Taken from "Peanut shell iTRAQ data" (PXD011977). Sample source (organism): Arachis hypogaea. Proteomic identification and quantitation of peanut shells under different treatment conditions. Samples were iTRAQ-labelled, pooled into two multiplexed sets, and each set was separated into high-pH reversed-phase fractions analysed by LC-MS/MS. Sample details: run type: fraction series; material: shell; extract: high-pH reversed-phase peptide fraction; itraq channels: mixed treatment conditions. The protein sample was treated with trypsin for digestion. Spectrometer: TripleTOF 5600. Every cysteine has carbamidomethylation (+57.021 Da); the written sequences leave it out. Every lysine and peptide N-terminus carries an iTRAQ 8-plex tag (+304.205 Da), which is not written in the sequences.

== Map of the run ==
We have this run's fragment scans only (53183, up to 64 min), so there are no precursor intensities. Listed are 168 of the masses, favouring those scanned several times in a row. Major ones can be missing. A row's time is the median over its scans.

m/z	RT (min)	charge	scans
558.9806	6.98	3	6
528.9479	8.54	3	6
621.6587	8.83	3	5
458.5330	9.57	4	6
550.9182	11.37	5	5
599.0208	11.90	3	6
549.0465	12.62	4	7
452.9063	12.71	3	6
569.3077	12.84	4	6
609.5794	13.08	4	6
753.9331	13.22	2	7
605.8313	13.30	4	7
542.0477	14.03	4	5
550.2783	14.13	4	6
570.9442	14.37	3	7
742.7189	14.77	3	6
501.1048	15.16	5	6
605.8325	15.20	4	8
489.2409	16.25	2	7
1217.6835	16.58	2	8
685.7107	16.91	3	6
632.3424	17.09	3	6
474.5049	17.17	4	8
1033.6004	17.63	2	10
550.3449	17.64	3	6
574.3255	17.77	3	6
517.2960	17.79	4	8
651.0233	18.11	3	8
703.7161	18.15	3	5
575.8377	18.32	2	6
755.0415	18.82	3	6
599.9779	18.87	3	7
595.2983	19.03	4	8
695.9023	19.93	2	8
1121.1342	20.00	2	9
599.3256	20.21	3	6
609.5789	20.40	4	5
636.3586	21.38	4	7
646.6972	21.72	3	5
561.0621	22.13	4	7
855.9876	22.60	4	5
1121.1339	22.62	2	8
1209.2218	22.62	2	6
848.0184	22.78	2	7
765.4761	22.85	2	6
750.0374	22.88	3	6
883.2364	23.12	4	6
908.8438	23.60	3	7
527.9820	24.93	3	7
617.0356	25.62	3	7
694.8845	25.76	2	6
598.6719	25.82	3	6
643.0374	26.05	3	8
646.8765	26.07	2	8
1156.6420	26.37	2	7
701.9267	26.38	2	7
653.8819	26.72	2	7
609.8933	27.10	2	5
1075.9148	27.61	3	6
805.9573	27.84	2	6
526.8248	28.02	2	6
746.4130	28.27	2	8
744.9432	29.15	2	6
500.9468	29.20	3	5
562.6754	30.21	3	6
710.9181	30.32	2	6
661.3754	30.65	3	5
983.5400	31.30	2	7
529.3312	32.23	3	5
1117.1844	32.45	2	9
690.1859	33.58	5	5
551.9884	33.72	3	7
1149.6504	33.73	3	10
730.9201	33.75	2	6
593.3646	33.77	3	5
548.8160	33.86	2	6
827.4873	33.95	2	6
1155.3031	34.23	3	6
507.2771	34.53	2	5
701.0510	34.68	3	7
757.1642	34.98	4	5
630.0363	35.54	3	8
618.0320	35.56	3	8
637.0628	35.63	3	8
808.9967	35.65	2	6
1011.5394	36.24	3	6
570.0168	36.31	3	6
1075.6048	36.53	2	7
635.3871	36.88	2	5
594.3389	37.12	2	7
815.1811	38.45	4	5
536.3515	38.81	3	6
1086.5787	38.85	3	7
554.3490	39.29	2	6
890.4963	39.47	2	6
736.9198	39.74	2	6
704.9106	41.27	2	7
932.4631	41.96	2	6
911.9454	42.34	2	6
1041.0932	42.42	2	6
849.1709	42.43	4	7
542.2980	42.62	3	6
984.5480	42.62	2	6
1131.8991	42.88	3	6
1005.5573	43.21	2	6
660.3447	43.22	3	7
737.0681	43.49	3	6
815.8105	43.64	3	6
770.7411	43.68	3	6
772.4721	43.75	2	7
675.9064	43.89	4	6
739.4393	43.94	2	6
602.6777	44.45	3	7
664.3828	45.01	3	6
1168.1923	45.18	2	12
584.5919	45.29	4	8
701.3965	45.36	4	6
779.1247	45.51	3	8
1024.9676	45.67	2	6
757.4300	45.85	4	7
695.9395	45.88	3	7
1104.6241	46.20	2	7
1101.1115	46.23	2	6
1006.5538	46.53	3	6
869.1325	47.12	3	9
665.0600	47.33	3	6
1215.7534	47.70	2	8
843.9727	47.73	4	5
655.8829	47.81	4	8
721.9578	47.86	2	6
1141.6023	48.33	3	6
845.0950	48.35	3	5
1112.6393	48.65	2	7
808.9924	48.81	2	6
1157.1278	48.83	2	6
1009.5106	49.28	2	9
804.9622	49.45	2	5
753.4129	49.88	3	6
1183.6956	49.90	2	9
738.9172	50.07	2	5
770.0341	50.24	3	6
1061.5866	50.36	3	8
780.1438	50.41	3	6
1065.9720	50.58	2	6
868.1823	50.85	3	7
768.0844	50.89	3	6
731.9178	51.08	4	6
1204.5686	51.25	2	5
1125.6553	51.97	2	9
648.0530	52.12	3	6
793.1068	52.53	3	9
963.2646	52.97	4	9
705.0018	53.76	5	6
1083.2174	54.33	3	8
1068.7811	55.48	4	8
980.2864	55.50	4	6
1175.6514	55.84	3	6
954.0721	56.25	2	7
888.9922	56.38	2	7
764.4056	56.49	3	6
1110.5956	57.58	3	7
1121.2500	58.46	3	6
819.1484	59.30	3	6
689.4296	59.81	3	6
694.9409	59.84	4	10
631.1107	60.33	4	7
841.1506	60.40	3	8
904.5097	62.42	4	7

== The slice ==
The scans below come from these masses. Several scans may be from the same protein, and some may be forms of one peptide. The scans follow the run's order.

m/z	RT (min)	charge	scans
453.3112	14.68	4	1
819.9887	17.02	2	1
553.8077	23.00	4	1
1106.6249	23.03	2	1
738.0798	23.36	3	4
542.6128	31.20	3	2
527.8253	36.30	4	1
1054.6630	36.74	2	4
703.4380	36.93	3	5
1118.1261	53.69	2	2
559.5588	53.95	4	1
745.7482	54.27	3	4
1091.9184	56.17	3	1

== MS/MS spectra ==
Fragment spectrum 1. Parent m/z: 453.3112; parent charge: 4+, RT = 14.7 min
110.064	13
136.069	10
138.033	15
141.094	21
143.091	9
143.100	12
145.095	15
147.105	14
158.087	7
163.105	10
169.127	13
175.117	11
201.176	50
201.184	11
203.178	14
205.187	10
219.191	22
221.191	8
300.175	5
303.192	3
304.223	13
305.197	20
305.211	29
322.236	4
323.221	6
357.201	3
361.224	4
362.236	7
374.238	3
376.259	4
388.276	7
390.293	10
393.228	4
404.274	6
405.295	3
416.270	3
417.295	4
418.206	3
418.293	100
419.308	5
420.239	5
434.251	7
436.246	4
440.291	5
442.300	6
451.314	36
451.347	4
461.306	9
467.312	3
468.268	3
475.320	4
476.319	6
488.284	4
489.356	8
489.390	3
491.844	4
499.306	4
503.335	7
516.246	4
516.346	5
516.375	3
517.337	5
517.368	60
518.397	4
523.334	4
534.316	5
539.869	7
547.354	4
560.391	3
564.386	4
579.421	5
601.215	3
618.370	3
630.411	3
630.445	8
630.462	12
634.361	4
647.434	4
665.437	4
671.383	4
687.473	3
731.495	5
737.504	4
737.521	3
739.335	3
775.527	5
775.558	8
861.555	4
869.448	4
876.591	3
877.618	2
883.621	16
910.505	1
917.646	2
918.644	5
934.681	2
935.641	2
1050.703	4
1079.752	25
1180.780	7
Fragment matches:
451.314: y(1)
883.621: y(2)
491.844: y(3)^2
1079.752: y(4)
1180.780: y(5)
647.434: y(6)^2
418.293: b(1)
517.368: b(2)
630.445: b(3)
731.495: b(4)
390.293: a(1)
305.211: whole tag
Assignment: LVITPVKK [0.99]
Protein: glycine--tRNA ligase (Ahy_B01g051710, A0A445AMK7)

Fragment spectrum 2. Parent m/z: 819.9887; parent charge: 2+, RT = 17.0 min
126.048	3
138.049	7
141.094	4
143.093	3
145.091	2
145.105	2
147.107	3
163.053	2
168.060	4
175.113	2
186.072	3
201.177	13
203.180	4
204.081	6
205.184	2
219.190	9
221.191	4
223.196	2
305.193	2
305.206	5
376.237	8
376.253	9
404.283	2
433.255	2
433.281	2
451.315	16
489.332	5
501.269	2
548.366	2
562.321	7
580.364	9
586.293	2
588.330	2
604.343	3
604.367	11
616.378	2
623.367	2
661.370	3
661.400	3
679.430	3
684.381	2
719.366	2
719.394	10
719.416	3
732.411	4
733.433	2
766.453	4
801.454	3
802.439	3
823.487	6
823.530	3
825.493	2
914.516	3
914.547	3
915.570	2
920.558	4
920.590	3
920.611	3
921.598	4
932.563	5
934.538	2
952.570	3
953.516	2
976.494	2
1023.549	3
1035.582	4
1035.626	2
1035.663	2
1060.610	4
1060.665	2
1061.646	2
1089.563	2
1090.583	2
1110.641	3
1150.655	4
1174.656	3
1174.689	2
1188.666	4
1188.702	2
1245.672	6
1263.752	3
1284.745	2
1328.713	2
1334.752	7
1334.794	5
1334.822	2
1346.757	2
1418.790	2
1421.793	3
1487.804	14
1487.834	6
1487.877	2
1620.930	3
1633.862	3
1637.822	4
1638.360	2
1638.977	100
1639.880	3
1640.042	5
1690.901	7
Fragment matches:
451.315: y(1)
920.558: y(6)
1035.582: y(7)
376.253: b(1)
489.332: b(2)
604.367: b(3)
719.394: b(4)
976.494: b(7)
1089.563: b(8)
Assignment: AIDN[+0.9840]AEGLVK [0.75]; or none of these [0.25]
Protein: Dihydrolipoyl dehydrogenase (Ahy_B01g055422, A0A445AW73), if the peptide is right

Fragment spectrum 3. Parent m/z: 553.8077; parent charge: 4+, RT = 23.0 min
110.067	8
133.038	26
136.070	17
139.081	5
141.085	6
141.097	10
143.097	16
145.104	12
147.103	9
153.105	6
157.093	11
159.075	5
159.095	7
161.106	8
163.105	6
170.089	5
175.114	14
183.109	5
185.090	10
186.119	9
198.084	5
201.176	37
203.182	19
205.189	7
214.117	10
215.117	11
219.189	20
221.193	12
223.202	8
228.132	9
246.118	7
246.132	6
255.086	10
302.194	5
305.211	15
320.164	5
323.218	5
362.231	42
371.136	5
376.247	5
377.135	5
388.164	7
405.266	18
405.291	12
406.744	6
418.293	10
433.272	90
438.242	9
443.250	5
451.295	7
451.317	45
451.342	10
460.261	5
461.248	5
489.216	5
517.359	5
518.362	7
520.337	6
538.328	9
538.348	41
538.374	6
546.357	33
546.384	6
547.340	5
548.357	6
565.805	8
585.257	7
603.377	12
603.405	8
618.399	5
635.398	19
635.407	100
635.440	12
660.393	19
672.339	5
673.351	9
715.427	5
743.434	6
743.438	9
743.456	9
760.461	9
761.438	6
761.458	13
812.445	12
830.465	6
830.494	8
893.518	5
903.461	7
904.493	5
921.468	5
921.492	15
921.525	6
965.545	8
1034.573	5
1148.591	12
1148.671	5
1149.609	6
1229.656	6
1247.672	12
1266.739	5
Fragment matches:
451.317: y(1)
538.348: y(2)
635.407: y(3)
965.545: y(6)
362.231: b(1)
433.272: b(2)
546.357: b(3)
603.377: b(4)
660.393: b(5)
761.438: b(6)
921.468: b(7)
1034.573: b(8)
1148.591: b(9)
1247.672: b(10)
520.337: y(2)-H2O
743.434: b(6)-H2O
903.461: b(7)-H2O
1229.656: b(10)-H2O
518.362: a(3)
228.132: int. LGG
388.164: int. CLN
305.211: whole tag
Assignment: GALGGTCLNVGCIPSK [0.99]
Protein: Dihydrolipoyl dehydrogenase (Ahy_B01g055422, A0A445AW73)

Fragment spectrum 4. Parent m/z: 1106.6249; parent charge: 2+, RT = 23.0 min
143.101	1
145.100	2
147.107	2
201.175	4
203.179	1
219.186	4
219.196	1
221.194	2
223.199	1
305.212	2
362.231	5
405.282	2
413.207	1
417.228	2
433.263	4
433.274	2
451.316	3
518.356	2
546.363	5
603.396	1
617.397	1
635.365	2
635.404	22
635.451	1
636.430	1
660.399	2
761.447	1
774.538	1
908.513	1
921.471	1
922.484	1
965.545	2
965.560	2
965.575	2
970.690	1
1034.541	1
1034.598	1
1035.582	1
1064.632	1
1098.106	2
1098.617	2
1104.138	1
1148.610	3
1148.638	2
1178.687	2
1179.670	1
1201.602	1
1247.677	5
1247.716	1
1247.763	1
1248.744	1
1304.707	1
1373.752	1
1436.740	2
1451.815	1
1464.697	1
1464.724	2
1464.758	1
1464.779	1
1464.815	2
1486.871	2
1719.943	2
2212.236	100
The same neutral mass as scan 3, at another charge and at about the same time. The peaks in common include that scan's b(5), b(6), b(7), b(9), b(10), y(1), y(3) and y(6).
Fragment matches:
451.316: y(1)
635.404: y(3)
908.513: y(5)
965.545: y(6)
362.231: b(1)
433.274: b(2)
546.363: b(3)
660.399: b(5)
761.447: b(6)
921.471: b(7)
1034.541: b(8)
1148.610: b(9)
1247.677: b(10)
1304.707: b(11)
1464.724: b(12)
617.397: y(3)-H2O
405.282: a(2)
518.356: a(3)
1436.740: a(12)
1098.106: parent-NH3^2
305.212: whole tag
1098.617: parent-NH3^2 iso1
Assignment: GALGGTCLNVGCIPSK [0.99]
Protein: Dihydrolipoyl dehydrogenase (Ahy_B01g055422, A0A445AW73)

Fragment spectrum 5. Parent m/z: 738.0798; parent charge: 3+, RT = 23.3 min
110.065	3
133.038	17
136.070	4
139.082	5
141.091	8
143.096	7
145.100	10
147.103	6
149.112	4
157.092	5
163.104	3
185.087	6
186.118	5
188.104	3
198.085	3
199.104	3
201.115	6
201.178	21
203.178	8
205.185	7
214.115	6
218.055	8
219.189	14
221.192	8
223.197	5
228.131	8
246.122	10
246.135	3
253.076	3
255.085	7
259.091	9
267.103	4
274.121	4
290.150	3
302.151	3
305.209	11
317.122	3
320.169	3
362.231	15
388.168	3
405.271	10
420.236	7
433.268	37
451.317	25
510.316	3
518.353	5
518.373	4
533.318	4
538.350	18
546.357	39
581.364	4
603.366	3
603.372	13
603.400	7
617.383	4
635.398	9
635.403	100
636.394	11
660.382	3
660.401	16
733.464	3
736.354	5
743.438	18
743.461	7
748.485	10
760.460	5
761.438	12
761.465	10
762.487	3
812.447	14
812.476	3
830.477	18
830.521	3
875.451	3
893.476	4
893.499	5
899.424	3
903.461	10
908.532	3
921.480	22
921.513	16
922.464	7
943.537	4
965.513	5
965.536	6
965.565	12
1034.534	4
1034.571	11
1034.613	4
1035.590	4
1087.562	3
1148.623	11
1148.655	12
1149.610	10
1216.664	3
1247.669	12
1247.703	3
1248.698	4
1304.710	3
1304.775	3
The same neutral mass as scan 3, in a different charge state and at about the same time. The peaks in common include that scan's b(6), b(7), b(8), b(10), y(1), y(2), y(3) and y(6).
Fragment matches:
451.317: y(1)
538.350: y(2)
635.403: y(3)
748.485: y(4)
908.532: y(5)
965.536: y(6)
362.231: b(1)
433.268: b(2)
546.357: b(3)
603.372: b(4)
660.401: b(5)
761.438: b(6)
921.480: b(7)
1034.571: b(8)
1148.623: b(9)
1247.669: b(10)
1304.710: b(11)
617.383: y(3)-H2O
743.438: b(6)-H2O
903.461: b(7)-H2O
405.271: a(2)
518.353: a(3)
893.476: a(7)
274.121: int. CL
388.168: int. CLN
Assignment: GALGGTCLNVGCIPSK [0.99]
Protein: Dihydrolipoyl dehydrogenase (Ahy_B01g055422, A0A445AW73)

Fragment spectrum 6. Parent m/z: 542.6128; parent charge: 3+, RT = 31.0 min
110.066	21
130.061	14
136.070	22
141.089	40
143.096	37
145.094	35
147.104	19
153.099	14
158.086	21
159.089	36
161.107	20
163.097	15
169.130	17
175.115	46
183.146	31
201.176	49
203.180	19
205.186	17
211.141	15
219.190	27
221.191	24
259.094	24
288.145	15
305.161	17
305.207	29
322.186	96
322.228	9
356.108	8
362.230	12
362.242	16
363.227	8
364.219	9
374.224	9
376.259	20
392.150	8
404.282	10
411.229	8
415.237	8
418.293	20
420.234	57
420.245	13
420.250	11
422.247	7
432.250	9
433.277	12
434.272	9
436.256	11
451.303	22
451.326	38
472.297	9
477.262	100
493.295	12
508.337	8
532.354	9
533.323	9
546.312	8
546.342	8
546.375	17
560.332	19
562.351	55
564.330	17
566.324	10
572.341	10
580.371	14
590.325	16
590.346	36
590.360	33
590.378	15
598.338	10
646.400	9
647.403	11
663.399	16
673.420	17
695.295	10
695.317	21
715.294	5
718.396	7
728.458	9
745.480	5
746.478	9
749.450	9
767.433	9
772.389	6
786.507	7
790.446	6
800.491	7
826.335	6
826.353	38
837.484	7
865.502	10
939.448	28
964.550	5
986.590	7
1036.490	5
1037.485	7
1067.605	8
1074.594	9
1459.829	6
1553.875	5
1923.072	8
Fragment matches:
322.186: y(2)
695.295: y(5)
826.335: y(6)
1036.490: y(8)
420.245: b(1)
477.262: b(2)
590.346: b(3)
800.491: b(5)
305.161: y(2)-NH3
572.341: b(3)-H2O
562.351: a(3)
Assignment: DGLPLMEEDFR [0.99]
Protein: UDP-glucuronate decarboxylase (Ahy_B03g068404, A0A445A9Z7)

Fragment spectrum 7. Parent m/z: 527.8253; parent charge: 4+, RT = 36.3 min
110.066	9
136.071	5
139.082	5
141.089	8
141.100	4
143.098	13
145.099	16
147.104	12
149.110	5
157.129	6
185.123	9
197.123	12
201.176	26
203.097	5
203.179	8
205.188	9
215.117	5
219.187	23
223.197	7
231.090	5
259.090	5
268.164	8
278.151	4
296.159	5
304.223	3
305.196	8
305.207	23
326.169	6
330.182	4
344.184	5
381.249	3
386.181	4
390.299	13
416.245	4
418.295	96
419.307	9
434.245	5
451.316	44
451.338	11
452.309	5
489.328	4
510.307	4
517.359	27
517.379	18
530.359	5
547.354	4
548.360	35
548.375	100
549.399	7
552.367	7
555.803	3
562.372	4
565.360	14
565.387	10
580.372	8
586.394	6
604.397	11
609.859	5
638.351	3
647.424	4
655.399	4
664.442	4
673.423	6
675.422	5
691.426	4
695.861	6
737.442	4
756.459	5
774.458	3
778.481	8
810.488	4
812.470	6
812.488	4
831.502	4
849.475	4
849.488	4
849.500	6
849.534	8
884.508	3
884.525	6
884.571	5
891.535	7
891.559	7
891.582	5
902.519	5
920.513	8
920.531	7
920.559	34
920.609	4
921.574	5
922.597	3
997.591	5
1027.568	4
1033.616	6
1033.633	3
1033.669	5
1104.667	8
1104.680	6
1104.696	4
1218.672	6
Fragment matches:
451.316: y(1)
548.375: y(2)
891.535: y(5)
418.295: b(1)
517.359: b(2)
604.397: b(3)
691.426: b(4)
849.500: b(6)
920.531: b(7)
1033.616: b(8)
1104.667: b(9)
530.359: y(2)-H2O
586.394: b(3)-H2O
673.423: b(4)-H2O
774.458: b(5)-H2O
831.502: b(6)-H2O
902.519: b(7)-H2O
390.299: a(1)
Assignment: IVSSTGALALTEIPK [0.99]
Protein: Dihydrolipoyl dehydrogenase (Ahy_B01g055422, A0A445AW73)

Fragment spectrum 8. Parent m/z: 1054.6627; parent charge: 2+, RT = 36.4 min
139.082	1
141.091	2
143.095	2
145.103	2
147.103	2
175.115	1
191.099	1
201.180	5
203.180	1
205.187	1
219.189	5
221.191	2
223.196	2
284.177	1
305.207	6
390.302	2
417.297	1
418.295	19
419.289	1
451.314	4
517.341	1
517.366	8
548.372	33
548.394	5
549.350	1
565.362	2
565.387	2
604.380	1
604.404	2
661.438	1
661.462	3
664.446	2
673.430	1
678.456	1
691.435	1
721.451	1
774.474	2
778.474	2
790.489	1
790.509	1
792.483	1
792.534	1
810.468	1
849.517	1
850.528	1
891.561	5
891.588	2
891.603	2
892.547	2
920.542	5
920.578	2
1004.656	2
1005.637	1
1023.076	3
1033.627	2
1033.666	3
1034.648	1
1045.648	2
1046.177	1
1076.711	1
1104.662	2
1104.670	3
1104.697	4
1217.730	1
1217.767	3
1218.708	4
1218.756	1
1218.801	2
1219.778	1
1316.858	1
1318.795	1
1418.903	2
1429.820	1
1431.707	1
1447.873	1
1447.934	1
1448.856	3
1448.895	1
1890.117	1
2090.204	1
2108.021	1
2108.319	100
Same neutral mass as scan 7, in a different charge state and at about the same time. Recurring here: that scan's b(3), b(4), b(6), b(7), b(8), b(9), y(1) and y(2).
Fragment matches:
451.314: y(1)
548.372: y(2)
661.462: y(3)
790.489: y(4)
891.561: y(5)
418.295: b(1)
517.366: b(2)
604.404: b(3)
691.435: b(4)
792.483: b(5)
849.517: b(6)
920.542: b(7)
1033.627: b(8)
1104.662: b(9)
1217.730: b(10)
1318.795: b(11)
673.430: b(4)-H2O
774.474: b(5)-H2O
1429.820: b(12)-H2O
390.302: a(1)
892.547: a(7)
1045.648: parent-H2O^2
850.528: b(6) iso1
Assignment: IVSSTGALALTEIPK [0.99]
Protein: Dihydrolipoyl dehydrogenase (Ahy_B01g055422, A0A445AW73)

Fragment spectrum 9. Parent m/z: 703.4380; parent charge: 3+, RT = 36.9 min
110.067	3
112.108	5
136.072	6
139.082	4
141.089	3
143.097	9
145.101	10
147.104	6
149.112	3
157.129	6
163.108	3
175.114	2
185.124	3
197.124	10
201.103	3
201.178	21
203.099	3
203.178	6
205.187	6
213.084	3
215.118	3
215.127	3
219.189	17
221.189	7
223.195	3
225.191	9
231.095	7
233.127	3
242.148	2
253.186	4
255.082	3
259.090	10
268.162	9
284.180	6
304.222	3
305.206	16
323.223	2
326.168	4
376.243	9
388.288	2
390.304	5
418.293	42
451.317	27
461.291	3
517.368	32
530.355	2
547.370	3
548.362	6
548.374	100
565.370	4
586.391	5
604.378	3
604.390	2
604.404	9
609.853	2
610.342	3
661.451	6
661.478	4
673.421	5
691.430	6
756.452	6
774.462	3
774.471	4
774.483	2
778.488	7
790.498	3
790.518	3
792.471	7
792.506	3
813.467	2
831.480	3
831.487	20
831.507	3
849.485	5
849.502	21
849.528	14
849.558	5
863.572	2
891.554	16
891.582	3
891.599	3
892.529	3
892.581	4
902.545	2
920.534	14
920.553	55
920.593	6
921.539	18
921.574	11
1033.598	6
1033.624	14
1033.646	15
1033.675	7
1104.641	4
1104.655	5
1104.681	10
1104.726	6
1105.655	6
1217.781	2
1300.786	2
Same neutral mass as scan 8, in a different charge state. Shared peaks include scan 8's b(7), b(8), b(9), y(1), y(2), y(3), y(4) and y(5).
Fragment matches:
451.317: y(1)
548.374: y(2)
661.451: y(3)
790.498: y(4)
891.554: y(5)
418.293: b(1)
517.368: b(2)
604.404: b(3)
691.430: b(4)
792.471: b(5)
849.502: b(6)
920.534: b(7)
1033.624: b(8)
1104.655: b(9)
586.391: b(3)-H2O
673.421: b(4)-H2O
774.462: b(5)-H2O
831.487: b(6)-H2O
1300.786: b(11)-H2O
390.304: a(1)
242.148: int. GAL
1105.655: b(9) iso1
Assignment: IVSSTGALALTEIPK [0.99]
Protein: Dihydrolipoyl dehydrogenase (Ahy_B01g055422, A0A445AW73)

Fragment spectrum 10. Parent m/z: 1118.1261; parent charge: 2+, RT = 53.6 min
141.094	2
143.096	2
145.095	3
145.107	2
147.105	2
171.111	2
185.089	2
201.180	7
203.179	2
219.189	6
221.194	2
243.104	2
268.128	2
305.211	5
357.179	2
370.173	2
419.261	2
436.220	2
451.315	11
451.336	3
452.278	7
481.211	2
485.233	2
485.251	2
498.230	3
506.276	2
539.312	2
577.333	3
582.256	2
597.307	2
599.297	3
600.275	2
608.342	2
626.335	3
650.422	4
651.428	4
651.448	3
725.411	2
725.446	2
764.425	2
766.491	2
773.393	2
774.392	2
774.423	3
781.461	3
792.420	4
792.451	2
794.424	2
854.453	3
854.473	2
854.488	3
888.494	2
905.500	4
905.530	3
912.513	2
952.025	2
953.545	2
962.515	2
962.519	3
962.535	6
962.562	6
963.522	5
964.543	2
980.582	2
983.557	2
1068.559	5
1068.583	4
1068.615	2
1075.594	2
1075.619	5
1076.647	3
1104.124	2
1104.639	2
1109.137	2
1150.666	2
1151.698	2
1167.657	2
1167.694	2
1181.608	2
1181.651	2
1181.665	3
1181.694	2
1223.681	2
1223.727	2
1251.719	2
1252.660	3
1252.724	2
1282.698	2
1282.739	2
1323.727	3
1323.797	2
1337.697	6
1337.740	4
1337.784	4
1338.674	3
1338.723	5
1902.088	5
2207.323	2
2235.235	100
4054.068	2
Fragment matches:
451.315: y(1)
650.422: y(3)
781.461: y(4)
912.513: y(5)
1167.657: y(8)
1282.698: y(9)
452.278: b(1)
539.312: b(2)
626.335: b(3)
725.411: b(4)
854.453: b(5)
1068.559: b(7)
1181.651: b(8)
1252.660: b(9)
1323.727: b(10)
764.425: y(4)-NH3
608.342: b(3)-H2O
305.211: whole tag
Assignment: FSSVEVDLAAMMAQK [0.90]
Protein: Dihydrolipoyl dehydrogenase (Ahy_B01g055422, A0A445AW73)

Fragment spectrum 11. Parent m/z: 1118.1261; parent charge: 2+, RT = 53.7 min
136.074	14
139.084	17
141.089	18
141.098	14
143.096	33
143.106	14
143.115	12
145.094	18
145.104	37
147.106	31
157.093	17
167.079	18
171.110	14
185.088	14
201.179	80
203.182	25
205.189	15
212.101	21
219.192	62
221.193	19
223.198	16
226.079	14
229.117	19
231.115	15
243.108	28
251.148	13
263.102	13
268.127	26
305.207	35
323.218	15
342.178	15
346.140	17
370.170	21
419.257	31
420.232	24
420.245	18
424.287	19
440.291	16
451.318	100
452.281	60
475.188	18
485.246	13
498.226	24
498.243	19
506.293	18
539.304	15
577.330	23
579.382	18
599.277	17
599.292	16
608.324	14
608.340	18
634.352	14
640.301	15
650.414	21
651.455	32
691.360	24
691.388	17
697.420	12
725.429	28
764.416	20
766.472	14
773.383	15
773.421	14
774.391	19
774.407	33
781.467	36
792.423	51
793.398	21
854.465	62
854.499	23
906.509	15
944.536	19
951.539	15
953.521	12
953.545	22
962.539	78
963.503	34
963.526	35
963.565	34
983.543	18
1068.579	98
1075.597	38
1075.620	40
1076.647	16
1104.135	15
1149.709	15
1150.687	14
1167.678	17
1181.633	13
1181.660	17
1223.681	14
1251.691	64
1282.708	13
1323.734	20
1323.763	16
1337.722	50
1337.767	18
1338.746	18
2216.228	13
The same precursor as scan 10 and at about the same time. Recurring here: scan 10's b(1), b(2), b(5), b(8), b(10), y(1), y(3) and y(4).
Fragment matches:
451.318: y(1)
579.382: y(2)
650.414: y(3)
781.467: y(4)
983.543: y(6)
691.388: y(10)^2
452.281: b(1)
539.304: b(2)
854.465: b(5)
953.521: b(6)
1181.633: b(8)
1323.734: b(10)
764.416: y(4)-NH3
608.340: b(3)-H2O
424.287: a(1)
Assignment: FSSVEVDLAAMMAQK [0.99]
Protein: Dihydrolipoyl dehydrogenase (Ahy_B01g055422, A0A445AW73)

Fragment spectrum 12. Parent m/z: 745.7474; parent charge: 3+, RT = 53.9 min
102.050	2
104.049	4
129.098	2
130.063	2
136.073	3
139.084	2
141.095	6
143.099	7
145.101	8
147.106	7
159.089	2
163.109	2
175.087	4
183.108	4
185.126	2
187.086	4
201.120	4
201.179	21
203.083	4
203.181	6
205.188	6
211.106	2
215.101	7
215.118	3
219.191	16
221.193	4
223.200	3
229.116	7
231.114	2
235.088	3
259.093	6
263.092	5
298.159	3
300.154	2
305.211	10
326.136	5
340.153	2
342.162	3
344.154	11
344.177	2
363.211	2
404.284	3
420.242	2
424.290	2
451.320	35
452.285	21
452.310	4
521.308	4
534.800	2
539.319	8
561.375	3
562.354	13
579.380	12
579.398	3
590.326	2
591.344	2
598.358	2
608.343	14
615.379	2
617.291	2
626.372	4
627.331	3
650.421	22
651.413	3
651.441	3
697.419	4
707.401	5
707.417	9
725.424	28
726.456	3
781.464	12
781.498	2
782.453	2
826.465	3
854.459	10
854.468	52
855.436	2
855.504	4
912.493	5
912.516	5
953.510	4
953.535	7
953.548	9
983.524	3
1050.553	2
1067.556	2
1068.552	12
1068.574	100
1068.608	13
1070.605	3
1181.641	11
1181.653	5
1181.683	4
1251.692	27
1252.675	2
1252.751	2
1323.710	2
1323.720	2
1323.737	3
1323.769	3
The same neutral mass as scan 10, at another charge and at about the same time. The peaks in common include that scan's b(7), b(8), b(9), b(10), y(1), y(3), y(4) and y(5).
Fragment matches:
451.320: y(1)
579.380: y(2)
650.421: y(3)
781.464: y(4)
912.493: y(5)
983.524: y(6)
452.285: b(1)
539.319: b(2)
725.424: b(4)
854.459: b(5)
953.535: b(6)
1068.552: b(7)
1181.641: b(8)
1252.675: b(9)
1323.710: b(10)
562.354: y(2)-NH3
521.308: b(2)-H2O
608.343: b(3)-H2O
707.401: b(4)-H2O
1050.553: b(7)-H2O
424.290: a(1)
598.358: a(3)
697.419: a(4)
826.465: a(5)
300.154: int. DLA
Assignment: FSSVEVDLAAMMAQK [0.99]
Protein: Dihydrolipoyl dehydrogenase (Ahy_B01g055422, A0A445AW73)

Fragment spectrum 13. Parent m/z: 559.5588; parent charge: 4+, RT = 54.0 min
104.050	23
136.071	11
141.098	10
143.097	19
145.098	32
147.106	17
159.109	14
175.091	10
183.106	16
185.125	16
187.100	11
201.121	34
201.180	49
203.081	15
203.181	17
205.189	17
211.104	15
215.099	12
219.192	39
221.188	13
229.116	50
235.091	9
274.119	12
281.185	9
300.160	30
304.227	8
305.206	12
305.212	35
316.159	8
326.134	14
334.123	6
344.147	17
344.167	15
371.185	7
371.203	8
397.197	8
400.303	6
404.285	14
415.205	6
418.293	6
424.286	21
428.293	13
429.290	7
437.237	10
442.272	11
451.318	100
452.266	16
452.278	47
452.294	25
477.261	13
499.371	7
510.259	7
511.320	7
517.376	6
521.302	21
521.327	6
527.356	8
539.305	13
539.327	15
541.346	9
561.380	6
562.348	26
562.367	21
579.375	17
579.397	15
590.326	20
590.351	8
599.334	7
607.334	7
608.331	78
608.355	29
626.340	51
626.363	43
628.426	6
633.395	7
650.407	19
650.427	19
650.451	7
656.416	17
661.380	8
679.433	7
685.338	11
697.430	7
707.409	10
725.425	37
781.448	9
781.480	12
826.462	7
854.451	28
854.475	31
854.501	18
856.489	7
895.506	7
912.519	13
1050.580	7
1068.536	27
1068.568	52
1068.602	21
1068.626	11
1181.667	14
Same neutral mass as scan 12, in a different charge state and at about the same time. Recurring here: scan 12's b(1), b(4), b(5), b(7), y(1), y(2), y(3) and y(4).
Fragment matches:
451.318: y(1)
579.375: y(2)
650.407: y(3)
781.448: y(4)
452.278: b(1)
539.305: b(2)
626.340: b(3)
725.425: b(4)
854.451: b(5)
1068.536: b(7)
562.348: y(2)-NH3
633.395: y(3)-NH3
521.302: b(2)-H2O
608.331: b(3)-H2O
707.409: b(4)-H2O
424.286: a(1)
511.320: a(2)
274.119: int. AAM
334.123: int. AMM
104.050: Imm-M
305.212: whole tag
Assignment: FSSVEVDLAAMMAQK [0.99]
Protein: Dihydrolipoyl dehydrogenase (Ahy_B01g055422, A0A445AW73)

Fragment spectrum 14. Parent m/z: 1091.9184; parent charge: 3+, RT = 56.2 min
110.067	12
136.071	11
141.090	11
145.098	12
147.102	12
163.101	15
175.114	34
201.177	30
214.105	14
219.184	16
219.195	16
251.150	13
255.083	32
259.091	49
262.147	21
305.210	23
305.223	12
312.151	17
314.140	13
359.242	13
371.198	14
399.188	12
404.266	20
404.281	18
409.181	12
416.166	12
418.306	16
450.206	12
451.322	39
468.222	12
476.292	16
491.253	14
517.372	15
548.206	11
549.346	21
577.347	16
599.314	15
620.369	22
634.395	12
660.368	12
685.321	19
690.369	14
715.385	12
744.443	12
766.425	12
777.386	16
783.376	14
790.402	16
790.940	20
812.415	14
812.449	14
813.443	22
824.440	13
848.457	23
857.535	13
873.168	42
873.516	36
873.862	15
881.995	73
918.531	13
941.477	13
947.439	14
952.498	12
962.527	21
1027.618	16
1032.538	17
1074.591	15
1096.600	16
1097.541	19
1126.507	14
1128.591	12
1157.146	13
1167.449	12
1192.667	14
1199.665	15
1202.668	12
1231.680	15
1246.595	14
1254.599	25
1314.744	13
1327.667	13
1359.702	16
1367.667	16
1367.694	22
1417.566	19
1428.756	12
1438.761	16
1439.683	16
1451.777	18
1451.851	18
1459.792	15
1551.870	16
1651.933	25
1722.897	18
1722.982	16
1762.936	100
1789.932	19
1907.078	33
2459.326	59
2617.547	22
Fragment matches:
359.242: y(3)
777.386: y(7)
1126.507: y(10)
1367.667: y(12)
1327.667: y(25)^2
549.346: b(2)
620.369: b(3)
1314.744: b(10)
1451.777: b(11)
1722.897: b(14)
1074.591: b(18)^2
813.443: b(5)-H2O
Assignment: IMAPNAGELIHEAAIALQYDASSEDIAR [0.30]; or none of these [0.70]
Protein: Dihydrolipoyl dehydrogenase (Ahy_B01g055422, A0A445AW73), if the peptide is right

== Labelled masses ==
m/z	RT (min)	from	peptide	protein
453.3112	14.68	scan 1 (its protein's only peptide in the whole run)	LVITPVKK	glycine--tRNA ligase (A0A445AMK7) (rests on one peptide)
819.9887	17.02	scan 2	AIDN[+0.9840]AEGLVK (uncertain)	Dihydrolipoyl dehydrogenase (A0A445AW73), if the peptide is right
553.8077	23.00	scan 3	GALGGTCLNVGCIPSK	Dihydrolipoyl dehydrogenase (A0A445AW73)
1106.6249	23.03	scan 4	GALGGTCLNVGCIPSK	Dihydrolipoyl dehydrogenase (A0A445AW73)
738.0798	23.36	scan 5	GALGGTCLNVGCIPSK	Dihydrolipoyl dehydrogenase (A0A445AW73)
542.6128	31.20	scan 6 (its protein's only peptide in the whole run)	DGLPLMEEDFR	UDP-glucuronate decarboxylase (A0A445A9Z7) (rests on one peptide)
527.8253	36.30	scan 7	IVSSTGALALTEIPK	Dihydrolipoyl dehydrogenase (A0A445AW73)
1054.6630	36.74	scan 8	IVSSTGALALTEIPK	Dihydrolipoyl dehydrogenase (A0A445AW73)
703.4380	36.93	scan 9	IVSSTGALALTEIPK	Dihydrolipoyl dehydrogenase (A0A445AW73)
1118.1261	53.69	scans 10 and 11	FSSVEVDLAAMMAQK	Dihydrolipoyl dehydrogenase (A0A445AW73)
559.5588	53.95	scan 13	FSSVEVDLAAMMAQK	Dihydrolipoyl dehydrogenase (A0A445AW73)
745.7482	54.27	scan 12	FSSVEVDLAAMMAQK	Dihydrolipoyl dehydrogenase (A0A445AW73)
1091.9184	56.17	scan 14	IMAPNAGELIHEAAIALQYDASSEDIAR (only a guess)	Dihydrolipoyl dehydrogenase (A0A445AW73), if the peptide is right

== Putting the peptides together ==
- Scans 3, 4, 5, 7, 8, 9, 10, 11, 12 and 13: 3 peptides of Dihydrolipoyl dehydrogenase (Ahy_B01g055422, A0A445AW73). These scans cover residues 78-93, 116-130 and 203-217 of its 509 residues. Scans 2 and 14 may belong here too.